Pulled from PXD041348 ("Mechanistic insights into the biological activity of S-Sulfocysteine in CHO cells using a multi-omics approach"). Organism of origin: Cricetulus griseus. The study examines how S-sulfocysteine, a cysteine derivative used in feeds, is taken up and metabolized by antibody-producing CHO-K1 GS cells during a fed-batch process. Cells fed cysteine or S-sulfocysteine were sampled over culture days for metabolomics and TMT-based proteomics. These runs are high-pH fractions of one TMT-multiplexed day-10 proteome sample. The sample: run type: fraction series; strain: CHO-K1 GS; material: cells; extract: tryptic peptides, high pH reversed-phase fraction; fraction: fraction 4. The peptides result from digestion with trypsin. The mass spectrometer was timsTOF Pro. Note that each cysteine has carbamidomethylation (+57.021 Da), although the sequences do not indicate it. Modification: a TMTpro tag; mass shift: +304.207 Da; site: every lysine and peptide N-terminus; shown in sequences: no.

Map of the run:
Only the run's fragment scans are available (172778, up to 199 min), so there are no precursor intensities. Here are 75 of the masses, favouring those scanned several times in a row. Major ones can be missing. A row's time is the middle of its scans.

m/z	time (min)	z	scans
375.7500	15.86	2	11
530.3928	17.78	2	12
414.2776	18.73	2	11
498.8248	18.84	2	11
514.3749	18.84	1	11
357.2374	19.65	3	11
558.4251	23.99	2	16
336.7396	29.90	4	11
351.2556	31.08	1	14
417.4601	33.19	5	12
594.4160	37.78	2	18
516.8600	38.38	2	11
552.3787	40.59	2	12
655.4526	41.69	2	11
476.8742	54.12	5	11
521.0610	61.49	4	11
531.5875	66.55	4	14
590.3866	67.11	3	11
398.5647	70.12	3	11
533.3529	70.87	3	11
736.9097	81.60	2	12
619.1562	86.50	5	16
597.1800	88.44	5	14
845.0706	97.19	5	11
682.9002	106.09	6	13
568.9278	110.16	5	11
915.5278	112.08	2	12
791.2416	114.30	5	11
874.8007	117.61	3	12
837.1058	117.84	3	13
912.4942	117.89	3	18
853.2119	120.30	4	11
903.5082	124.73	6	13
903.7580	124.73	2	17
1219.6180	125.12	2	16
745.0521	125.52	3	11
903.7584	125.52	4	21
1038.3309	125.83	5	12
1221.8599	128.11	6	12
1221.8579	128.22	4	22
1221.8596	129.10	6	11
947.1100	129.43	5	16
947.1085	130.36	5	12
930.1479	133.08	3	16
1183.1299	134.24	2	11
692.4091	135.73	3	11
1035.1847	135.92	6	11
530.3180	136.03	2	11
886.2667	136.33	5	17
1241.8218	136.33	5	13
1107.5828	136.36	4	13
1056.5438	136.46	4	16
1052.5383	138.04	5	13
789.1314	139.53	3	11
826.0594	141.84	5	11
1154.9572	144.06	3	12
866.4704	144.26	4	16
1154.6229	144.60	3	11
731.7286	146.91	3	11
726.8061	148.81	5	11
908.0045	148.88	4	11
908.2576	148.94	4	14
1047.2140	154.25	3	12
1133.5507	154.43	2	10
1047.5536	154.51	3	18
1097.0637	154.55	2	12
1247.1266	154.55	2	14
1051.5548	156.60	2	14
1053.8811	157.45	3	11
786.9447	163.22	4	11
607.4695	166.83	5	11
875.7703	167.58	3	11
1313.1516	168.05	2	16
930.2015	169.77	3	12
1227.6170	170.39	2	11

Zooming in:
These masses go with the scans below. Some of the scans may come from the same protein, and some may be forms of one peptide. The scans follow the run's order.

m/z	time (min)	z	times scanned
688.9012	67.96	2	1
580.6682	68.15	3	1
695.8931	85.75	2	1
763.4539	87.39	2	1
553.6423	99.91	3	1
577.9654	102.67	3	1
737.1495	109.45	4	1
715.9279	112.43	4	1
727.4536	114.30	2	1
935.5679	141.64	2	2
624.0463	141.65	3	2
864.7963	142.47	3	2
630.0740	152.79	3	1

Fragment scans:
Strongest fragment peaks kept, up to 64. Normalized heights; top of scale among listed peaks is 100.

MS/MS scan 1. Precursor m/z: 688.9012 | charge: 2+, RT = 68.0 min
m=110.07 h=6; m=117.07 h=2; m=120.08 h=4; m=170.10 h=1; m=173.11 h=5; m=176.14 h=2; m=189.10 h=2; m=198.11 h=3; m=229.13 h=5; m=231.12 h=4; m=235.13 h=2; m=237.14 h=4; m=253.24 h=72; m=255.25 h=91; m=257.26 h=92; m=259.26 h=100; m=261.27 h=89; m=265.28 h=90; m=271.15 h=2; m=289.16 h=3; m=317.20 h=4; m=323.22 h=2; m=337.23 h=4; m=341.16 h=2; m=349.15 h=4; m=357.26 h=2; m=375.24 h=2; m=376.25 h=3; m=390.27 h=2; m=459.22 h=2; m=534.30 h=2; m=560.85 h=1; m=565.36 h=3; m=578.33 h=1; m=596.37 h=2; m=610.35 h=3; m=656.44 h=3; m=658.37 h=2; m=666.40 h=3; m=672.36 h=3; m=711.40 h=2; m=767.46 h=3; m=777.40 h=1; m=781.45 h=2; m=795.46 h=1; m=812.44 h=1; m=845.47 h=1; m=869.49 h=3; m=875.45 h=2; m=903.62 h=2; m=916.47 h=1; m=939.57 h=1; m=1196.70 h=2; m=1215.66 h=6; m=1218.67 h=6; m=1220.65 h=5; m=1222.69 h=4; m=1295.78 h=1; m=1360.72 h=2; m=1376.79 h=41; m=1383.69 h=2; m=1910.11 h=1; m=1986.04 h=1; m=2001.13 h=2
Assigned peaks: 565.36 (y3) | 666.40 (y4) | 767.46 (y5) | 376.25 (b1) | 610.35 (b3) | 711.40 (b4) | 812.44 (b5) | 1376.79 (prec)
Proposed peptide: AFSTTGGK, probability 90%
From: Hamartin isoform X1 (Tsc1, A0A8C2MH74)

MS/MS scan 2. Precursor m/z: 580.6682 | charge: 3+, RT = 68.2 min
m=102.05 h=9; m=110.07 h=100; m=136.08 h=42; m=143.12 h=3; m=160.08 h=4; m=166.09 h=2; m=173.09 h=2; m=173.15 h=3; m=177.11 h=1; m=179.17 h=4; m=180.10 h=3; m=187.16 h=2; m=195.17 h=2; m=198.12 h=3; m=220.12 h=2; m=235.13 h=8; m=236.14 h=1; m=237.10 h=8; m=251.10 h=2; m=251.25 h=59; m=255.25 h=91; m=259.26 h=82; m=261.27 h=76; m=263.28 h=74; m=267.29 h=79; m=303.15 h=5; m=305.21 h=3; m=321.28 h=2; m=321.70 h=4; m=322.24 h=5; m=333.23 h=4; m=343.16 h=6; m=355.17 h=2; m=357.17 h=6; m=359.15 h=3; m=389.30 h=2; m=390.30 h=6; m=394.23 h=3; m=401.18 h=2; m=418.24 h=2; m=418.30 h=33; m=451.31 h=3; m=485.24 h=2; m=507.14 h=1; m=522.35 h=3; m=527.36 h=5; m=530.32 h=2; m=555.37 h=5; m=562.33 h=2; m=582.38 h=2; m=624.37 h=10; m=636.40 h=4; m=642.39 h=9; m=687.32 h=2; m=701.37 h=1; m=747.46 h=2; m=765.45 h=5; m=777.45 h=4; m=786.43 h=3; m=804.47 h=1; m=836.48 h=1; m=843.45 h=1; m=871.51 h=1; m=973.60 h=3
Assigned peaks: 451.31 (y1) | 522.35 (y2) | 636.40 (y4) | 765.45 (y5) | 836.48 (y6) | 418.30 (b1) | 642.39 (b3) | 321.70 (b3^2+) | 624.37 (b3-H2O) | 394.23 (b4-H2O^2+) | 390.30 (a1) | 527.36 (a2) | 357.17 (int(VAEG)) | 102.05 (E immonium) | 110.07 (H immonium) | 136.08 (Y immonium) | 305.21 (intact tag)
Proposed peptide: LHSYVAEGGAK, probability 99%
From: Aldehyde dehydrogenase family 16 member A1 (Aldh16a1, G3I000)

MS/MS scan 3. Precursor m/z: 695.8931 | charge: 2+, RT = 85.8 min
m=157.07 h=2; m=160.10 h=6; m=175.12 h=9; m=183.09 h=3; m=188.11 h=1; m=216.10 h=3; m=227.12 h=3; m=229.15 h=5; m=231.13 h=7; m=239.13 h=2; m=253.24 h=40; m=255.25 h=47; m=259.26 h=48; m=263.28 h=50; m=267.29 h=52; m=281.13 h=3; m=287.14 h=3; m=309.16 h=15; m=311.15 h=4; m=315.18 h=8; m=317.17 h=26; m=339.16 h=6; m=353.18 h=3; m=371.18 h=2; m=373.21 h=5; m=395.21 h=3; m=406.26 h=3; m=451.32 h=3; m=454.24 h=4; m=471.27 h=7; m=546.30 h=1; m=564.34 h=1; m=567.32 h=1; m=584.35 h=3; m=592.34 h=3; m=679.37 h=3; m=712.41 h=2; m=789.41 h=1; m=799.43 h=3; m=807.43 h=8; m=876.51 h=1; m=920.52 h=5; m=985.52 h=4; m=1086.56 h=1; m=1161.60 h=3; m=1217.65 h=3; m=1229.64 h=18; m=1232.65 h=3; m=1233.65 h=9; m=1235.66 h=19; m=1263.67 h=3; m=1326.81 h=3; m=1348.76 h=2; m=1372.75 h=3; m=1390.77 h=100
Assigned peaks: 175.12 (y1) | 471.27 (y5) | 584.35 (y6) | 712.41 (y7) | 799.43 (y8) | 985.52 (y9) | 406.26 (b1) | 592.34 (b2) | 679.37 (b3) | 807.43 (b4) | 920.52 (b5) | 454.24 (y5-NH3) | 567.32 (y6-NH3) | 789.41 (b4-H2O) | 564.34 (a2) | 1390.77 (prec)
Proposed peptide: TWSQLPGAAR, probability 90%
From: Aldehyde dehydrogenase family 16 member A1 (Aldh16a1, G3I000)

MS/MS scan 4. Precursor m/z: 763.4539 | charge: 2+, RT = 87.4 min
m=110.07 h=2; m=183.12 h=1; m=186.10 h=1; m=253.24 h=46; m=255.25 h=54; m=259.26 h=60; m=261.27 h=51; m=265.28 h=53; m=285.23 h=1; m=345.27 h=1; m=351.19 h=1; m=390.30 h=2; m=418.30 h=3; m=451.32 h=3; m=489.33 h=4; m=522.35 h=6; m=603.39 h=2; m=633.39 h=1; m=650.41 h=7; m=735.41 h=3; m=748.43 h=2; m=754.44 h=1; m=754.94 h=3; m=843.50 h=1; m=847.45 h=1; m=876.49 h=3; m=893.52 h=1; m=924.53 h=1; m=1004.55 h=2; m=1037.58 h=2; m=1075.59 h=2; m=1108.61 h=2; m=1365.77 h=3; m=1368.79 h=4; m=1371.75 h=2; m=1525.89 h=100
Assigned peaks: 451.32 (y1) | 522.35 (y2) | 650.41 (y3) | 1037.58 (y6) | 1108.61 (y7) | 418.30 (b1) | 489.33 (b2) | 876.49 (b5) | 1004.55 (b6) | 1075.59 (b7) | 633.39 (y3-NH3) | 390.30 (a1) | 754.44 (prec-H2O^2+) | 754.94 (prec-NH3^2+)
Proposed peptide: LANCLQAK, probability 90%
From: Aldehyde dehydrogenase family 16 member A1 (Aldh16a1, G3I000)

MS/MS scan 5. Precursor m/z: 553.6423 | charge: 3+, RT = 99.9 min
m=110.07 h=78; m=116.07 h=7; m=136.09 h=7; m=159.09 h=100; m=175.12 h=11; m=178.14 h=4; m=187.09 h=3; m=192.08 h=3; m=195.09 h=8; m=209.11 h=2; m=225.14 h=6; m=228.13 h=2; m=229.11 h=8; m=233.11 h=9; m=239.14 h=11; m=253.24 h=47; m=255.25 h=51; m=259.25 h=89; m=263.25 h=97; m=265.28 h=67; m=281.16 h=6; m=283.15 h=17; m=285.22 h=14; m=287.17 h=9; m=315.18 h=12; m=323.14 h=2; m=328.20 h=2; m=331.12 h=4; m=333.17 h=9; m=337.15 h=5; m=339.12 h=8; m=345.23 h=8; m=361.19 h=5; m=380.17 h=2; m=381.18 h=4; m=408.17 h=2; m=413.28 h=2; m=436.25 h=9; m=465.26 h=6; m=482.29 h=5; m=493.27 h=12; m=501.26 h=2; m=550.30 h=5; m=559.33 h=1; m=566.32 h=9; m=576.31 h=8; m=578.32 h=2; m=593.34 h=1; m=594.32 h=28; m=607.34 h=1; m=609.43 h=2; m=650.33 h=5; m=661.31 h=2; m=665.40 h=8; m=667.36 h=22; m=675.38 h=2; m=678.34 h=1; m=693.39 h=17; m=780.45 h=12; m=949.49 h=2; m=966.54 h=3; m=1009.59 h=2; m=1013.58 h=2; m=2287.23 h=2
Assigned peaks: 175.12 (y1) | 482.29 (y4) | 667.36 (y6) | 780.45 (y7) | 966.54 (y8) | 436.25 (b1) | 493.27 (b2) | 594.32 (b3) | 693.39 (b4) | 328.20 (y3-NH3) | 465.26 (y4-NH3) | 650.33 (y6-NH3) | 949.49 (y8-NH3) | 576.31 (b3-H2O) | 675.38 (b4-H2O) | 566.32 (a3) | 665.40 (a4) | 323.14 (int(NAH)) | 380.17 (int(NAHG)) | 110.07 (H immonium) | 159.09 (W immonium)
Proposed peptide: MGTVWINAHGLR, probability 99%
From: Aldehyde dehydrogenase family 16 member A1 (Aldh16a1, G3I000)

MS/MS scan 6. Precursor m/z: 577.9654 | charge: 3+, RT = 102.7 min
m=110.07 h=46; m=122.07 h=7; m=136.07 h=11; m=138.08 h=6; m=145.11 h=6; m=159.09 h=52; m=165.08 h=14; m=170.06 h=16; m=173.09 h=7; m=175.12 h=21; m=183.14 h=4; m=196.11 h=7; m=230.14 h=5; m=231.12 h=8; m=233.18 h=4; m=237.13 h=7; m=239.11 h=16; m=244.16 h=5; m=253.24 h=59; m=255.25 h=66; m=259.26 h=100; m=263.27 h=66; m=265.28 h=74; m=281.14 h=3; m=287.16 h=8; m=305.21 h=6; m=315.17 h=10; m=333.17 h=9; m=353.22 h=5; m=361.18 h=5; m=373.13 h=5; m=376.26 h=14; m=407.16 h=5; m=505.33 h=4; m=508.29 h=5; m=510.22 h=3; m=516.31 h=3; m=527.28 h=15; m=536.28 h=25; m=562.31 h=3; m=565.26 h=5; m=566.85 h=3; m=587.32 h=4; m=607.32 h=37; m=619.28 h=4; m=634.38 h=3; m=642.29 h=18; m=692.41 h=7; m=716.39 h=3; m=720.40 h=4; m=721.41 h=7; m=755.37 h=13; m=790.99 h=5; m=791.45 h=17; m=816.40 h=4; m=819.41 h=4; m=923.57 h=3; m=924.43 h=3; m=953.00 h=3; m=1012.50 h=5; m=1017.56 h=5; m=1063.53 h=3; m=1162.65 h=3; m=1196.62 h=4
Assigned peaks: 175.12 (y1) | 527.28 (y4) | 642.29 (y5) | 755.37 (y6) | 1012.50 (y8) | 1196.62 (y10) | 376.26 (b1) | 536.28 (b2) | 607.32 (b3) | 720.40 (b4) | 791.45 (b5) | 924.43 (y7-NH3) | 508.29 (a2) | 692.41 (a4) | 110.07 (H immonium) | 159.09 (W immonium) | 305.21 (intact tag)
Proposed peptide: ACALAWLDTHNR, probability 99%
From: Aldehyde dehydrogenase family 16 member A1 (Aldh16a1, G3I000)

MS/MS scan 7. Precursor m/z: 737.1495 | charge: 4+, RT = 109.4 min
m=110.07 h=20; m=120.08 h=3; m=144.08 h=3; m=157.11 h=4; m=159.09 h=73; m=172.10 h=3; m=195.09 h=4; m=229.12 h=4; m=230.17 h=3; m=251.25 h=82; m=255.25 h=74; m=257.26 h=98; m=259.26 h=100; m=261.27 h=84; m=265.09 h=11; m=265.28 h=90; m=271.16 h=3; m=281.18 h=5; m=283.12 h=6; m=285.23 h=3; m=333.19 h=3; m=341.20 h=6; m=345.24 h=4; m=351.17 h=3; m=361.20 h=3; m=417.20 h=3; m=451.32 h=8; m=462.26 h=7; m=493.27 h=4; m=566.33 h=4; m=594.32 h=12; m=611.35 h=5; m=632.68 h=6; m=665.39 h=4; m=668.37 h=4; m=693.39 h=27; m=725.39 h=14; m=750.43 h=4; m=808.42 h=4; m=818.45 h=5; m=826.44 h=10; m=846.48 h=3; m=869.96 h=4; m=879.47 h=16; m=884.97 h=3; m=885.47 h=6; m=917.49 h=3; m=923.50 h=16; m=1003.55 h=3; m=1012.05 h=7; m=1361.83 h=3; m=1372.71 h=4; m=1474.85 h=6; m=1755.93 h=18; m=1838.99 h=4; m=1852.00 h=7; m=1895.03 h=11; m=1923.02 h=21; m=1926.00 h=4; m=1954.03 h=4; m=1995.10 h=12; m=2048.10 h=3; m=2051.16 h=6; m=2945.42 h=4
Against scan 5, the neutral mass is about 1286.66 Da heavier. Shared peaks include that scan's b2, b3 and b4. Moved by the same mass: scan 5's y6 to 1954.03 (y16 here).
Assigned peaks: 451.32 (y1) | 611.35 (y2) | 668.37 (y3) | 725.39 (y4) | 826.44 (y5) | 923.50 (y6) | 462.26 (y6^2+) | 884.97 (y14^2+) | 1954.03 (y16) | 818.45 (y20^3+) | 493.27 (b2) | 594.32 (b3) | 693.39 (b4) | 879.47 (b5) | 1755.93 (b13) | 1012.05 (b16^2+) | 808.42 (y5-H2O) | 869.96 (b13-NH3^2+) | 1003.55 (b16-NH3^2+) | 566.33 (a3) | 665.39 (a4) | 110.07 (H immonium) | 159.09 (W immonium) | 885.47 (y14^2+ M+1)
Proposed peptide: MGTVWINAHGLRDPAVPTGGCK, probability 99%
From: Aldehyde dehydrogenase family 16 member A1 (Aldh16a1, G3I000)

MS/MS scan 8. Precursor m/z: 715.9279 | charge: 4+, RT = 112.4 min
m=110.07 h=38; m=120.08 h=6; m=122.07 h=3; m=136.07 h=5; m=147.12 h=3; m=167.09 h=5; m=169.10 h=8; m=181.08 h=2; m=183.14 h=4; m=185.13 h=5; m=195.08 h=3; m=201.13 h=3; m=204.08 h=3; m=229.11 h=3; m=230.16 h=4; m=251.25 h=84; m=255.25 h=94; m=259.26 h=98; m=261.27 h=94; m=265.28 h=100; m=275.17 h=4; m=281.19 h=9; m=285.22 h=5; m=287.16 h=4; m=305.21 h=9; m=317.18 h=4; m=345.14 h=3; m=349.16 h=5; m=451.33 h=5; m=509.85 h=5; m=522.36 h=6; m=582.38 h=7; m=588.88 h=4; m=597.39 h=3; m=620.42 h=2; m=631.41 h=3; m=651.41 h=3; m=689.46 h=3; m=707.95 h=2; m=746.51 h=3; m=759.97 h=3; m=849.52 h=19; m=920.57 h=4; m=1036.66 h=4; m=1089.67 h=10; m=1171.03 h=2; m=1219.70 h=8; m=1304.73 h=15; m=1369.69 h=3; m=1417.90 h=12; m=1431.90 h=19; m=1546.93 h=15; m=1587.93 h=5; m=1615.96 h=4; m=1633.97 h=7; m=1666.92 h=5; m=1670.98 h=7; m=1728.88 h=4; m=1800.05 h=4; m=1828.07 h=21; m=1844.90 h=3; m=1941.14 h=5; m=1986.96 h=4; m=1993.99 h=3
Assigned peaks: 451.33 (y1) | 522.36 (y2) | 849.52 (y5) | 920.57 (y6) | 509.85 (b4^2+) | 588.88 (b6^2+) | 1417.90 (b8) | 1546.93 (b9) | 1633.97 (b10) | 1828.07 (b12) | 1941.14 (b13) | 1666.92 (y13-H2O) | 1615.96 (b10-H2O) | 110.07 (H immonium)
Proposed peptide: KPALASQLESHGIAPMVAK, probability 99%
From: Aldehyde dehydrogenase family 16 member A1 (Aldh16a1, G3I000)

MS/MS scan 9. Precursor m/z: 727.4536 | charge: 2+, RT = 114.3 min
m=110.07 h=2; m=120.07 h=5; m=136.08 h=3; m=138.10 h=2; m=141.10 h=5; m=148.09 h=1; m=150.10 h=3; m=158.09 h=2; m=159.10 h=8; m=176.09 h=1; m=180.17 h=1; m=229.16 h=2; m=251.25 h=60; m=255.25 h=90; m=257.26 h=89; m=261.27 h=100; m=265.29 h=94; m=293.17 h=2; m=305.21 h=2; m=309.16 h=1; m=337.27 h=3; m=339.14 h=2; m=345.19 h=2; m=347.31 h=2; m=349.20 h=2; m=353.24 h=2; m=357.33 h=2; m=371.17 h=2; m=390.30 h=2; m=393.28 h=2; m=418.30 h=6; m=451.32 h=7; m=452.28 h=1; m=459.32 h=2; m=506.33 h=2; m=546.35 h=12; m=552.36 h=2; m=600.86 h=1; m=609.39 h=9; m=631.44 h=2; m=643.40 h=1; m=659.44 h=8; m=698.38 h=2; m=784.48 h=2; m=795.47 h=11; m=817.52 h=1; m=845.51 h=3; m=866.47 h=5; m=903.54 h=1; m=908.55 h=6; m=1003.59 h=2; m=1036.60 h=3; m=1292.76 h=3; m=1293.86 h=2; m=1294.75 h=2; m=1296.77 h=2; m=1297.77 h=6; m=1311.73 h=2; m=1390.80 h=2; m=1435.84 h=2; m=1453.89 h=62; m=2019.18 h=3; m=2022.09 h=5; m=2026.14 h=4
Assigned peaks: 451.32 (y1) | 552.36 (y2) | 609.39 (y3) | 795.47 (y4) | 908.55 (y5) | 1036.60 (y6) | 418.30 (b1) | 546.35 (b2) | 659.44 (b3) | 845.51 (b4) | 1003.59 (b6) | 390.30 (a1) | 631.44 (a3) | 817.52 (a4) | 1453.89 (prec) | 305.21 (intact tag)
Proposed peptide: LQIWGTK, probability 90%
From: Aldehyde dehydrogenase family 16 member A1 (Aldh16a1, G3I000)

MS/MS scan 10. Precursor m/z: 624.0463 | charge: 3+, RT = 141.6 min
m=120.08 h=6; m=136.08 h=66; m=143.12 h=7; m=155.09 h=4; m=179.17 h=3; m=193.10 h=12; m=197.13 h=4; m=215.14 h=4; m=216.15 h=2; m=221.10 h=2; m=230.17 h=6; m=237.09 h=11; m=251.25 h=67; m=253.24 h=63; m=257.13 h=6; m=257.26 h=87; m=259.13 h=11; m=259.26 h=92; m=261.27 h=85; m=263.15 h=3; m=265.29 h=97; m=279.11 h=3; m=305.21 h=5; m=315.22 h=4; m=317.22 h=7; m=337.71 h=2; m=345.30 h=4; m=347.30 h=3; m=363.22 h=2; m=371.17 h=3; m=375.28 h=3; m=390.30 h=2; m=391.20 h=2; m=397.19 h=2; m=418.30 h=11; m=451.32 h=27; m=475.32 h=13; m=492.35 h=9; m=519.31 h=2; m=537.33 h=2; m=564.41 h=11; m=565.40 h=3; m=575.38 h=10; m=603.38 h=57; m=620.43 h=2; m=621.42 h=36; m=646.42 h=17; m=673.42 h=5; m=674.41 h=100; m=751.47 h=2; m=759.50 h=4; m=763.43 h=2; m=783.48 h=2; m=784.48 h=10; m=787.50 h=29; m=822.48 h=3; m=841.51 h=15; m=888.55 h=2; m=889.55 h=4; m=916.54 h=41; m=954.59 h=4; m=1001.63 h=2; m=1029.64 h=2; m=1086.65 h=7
Assigned peaks: 451.32 (y1) | 564.41 (y2) | 621.42 (y3) | 784.48 (y4) | 841.51 (y5) | 954.59 (y6) | 418.30 (b1) | 475.32 (b2) | 603.38 (b3) | 674.41 (b4) | 787.50 (b5) | 916.54 (b6) | 1029.64 (b7) | 1086.65 (b8) | 390.30 (a1) | 575.38 (a3) | 646.42 (a4) | 759.50 (a5) | 1001.63 (a7) | 391.20 (int(LGYG)) | 136.08 (Y immonium) | 305.21 (intact tag)
Proposed peptide: LGQALELGYGLK, probability 99%
From: Aldehyde dehydrogenase family 16 member A1 (Aldh16a1, G3I000)

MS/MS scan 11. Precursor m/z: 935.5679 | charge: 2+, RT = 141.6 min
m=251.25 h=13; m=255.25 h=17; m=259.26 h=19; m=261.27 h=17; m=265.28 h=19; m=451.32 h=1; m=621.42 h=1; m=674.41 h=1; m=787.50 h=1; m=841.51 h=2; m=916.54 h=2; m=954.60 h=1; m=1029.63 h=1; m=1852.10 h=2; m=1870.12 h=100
The same neutral mass as scan 10, at another charge and at about the same time. Recurring here: that scan's b4, b5, b6, b7, y1, y3, y5 and y6.
Assigned peaks: 451.32 (y1) | 621.42 (y3) | 841.51 (y5) | 954.60 (y6) | 674.41 (b4) | 787.50 (b5) | 916.54 (b6) | 1029.63 (b7) | 1870.12 (prec)
Proposed peptide: LGQALELGYGLK, probability 90%
From: Aldehyde dehydrogenase family 16 member A1 (Aldh16a1, G3I000)

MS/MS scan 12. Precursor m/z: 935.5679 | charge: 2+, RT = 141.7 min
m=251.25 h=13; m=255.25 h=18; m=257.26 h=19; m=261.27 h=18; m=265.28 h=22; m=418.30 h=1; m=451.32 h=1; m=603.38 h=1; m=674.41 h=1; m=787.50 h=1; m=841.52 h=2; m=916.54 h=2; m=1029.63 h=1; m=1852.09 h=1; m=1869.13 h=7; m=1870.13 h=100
The same precursor as scan 11 and at about the same time. Recurring here: that scan's b4, b5, b6, b7, y1 and y5.
Assigned peaks: 451.32 (y1) | 841.52 (y5) | 418.30 (b1) | 603.38 (b3) | 674.41 (b4) | 787.50 (b5) | 916.54 (b6) | 1029.63 (b7) | 1870.13 (prec)
Proposed peptide: LGQALELGYGLK, probability 90%
From: Aldehyde dehydrogenase family 16 member A1 (Aldh16a1, G3I000)

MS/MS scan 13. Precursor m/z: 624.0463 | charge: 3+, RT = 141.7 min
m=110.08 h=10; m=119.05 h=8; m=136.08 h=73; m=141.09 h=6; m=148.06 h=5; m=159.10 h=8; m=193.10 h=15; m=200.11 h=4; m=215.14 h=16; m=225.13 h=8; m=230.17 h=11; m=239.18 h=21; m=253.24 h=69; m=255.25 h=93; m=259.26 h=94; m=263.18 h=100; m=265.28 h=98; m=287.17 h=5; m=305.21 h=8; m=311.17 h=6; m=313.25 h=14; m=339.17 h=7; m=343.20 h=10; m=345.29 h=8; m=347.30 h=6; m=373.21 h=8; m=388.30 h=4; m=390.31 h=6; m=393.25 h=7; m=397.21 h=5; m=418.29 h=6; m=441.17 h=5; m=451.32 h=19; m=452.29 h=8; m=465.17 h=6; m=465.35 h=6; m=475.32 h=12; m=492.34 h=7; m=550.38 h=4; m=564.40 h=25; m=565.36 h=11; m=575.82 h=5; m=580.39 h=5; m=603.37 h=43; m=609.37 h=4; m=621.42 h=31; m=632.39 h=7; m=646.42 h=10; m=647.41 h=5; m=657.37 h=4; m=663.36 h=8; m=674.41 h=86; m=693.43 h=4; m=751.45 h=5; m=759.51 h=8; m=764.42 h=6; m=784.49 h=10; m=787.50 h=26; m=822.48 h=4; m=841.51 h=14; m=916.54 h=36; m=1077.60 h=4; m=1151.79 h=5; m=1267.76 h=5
Same precursor as scan 10 and at about the same time. The peaks in common include scan 10's b4, b5, b6, y1, y2, y3, y4 and y5.
Assigned peaks: 451.32 (y1) | 564.40 (y2) | 621.42 (y3) | 784.49 (y4) | 841.51 (y5) | 1267.76 (y9) | 418.29 (b1) | 475.32 (b2) | 603.37 (b3) | 674.41 (b4) | 787.50 (b5) | 916.54 (b6) | 390.31 (a1) | 646.42 (a4) | 759.51 (a5) | 136.08 (Y immonium) | 305.21 (intact tag)
Proposed peptide: LGQALELGYGLK, probability 99%
From: Aldehyde dehydrogenase family 16 member A1 (Aldh16a1, G3I000)

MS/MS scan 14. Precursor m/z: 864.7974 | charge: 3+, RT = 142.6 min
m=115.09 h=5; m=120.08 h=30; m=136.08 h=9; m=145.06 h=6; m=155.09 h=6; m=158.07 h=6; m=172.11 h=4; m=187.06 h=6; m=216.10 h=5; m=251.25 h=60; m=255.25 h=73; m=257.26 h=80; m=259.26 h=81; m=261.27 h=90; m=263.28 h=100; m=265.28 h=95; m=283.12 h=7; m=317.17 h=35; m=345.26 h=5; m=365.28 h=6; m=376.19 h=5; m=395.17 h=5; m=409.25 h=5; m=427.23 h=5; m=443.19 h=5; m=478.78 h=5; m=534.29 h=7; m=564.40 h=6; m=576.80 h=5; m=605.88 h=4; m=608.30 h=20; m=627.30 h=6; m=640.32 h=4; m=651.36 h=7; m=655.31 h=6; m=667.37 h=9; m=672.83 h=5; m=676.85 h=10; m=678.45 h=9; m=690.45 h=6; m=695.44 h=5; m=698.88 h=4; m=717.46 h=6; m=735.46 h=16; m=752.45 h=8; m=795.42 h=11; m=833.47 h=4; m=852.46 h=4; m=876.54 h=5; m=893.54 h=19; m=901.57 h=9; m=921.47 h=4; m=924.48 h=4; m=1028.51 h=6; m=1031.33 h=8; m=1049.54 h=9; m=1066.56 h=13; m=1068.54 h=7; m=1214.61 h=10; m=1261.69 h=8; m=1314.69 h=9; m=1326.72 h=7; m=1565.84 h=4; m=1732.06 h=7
Assigned peaks: 564.40 (y2) | 678.45 (y3) | 735.46 (y4) | 893.54 (y6) | 667.37 (b4) | 795.42 (b5) | 852.46 (b6) | 1214.61 (b9) | 717.46 (y4-H2O) | 1261.69 (y9-H2O) | 921.47 (b7-H2O) | 1049.54 (b8-H2O) | 120.08 (F immonium)
Proposed peptide: FGSAQGSQFVEWASAGNLK, probability 90%
From: Aldehyde dehydrogenase family 16 member A1 (Aldh16a1, G3I000)

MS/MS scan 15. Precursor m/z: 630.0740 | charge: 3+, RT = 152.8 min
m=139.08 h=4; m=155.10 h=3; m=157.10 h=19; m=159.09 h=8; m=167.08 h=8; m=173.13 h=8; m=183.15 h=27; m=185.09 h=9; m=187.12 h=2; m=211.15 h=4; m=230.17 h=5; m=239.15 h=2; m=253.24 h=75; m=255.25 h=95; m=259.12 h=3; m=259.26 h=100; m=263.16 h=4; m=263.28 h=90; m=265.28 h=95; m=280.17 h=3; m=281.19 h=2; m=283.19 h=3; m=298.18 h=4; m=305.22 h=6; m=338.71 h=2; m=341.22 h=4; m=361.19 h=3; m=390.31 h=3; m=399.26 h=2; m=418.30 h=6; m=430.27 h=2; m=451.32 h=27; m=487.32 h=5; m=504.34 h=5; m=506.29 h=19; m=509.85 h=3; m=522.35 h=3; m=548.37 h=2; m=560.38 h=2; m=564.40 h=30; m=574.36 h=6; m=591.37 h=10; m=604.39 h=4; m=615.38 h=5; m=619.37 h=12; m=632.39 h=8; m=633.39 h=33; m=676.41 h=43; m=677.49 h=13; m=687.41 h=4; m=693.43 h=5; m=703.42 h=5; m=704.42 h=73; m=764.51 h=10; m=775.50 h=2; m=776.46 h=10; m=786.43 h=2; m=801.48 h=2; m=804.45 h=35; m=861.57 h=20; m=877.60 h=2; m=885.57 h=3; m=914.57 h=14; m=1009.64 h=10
Assigned peaks: 451.32 (y1) | 564.40 (y2) | 677.49 (y3) | 764.51 (y4) | 861.57 (y5) | 418.30 (b1) | 633.39 (b3) | 704.42 (b4) | 801.48 (b5) | 914.57 (b6) | 487.32 (b2-H2O) | 615.38 (b3-H2O) | 687.41 (b4-NH3) | 1009.64 (b7-H2O) | 390.31 (a1) | 280.17 (int(LPS-H2O)) | 298.18 (int(LPS))
Proposed peptide: LSQAPLLPSLLK, probability 99%
From: Hamartin isoform X1 (Tsc1, A0A8C2MH74)

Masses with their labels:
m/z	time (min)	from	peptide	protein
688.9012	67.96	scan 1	AFSTTGGK	Tsc1
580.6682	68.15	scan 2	LHSYVAEGGAK	Aldh16a1
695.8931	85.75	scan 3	TWSQLPGAAR	Aldh16a1
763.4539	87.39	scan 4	LANCLQAK	Aldh16a1
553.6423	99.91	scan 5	MGTVWINAHGLR	Aldh16a1
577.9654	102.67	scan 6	ACALAWLDTHNR	Aldh16a1
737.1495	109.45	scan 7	MGTVWINAHGLRDPAVPTGGCK	Aldh16a1
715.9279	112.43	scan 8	KPALASQLESHGIAPMVAK	Aldh16a1
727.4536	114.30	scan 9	LQIWGTK	Aldh16a1
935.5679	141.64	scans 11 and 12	LGQALELGYGLK	Aldh16a1
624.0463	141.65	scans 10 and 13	LGQALELGYGLK	Aldh16a1
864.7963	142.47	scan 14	FGSAQGSQFVEWASAGNLK	Aldh16a1
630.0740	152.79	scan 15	LSQAPLLPSLLK	Tsc1

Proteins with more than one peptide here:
- Scans 1 and 15: 2 peptides of Hamartin isoform X1 (Tsc1, A0A8C2MH74). These scans cover residues 107-118 and 376-383 of its 1161 residues.
- Scans 2, 3, 4, 5, 6, 7, 8, 9, 10, 11, 12, 13 and 14: 10 peptides of Aldehyde dehydrogenase family 16 member A1 (Aldh16a1, G3I000). These scans cover residues 27-38, 68-75, 92-101, 435-468, 554-564, 603-621, 631-637 and 745-763 of its 802 residues.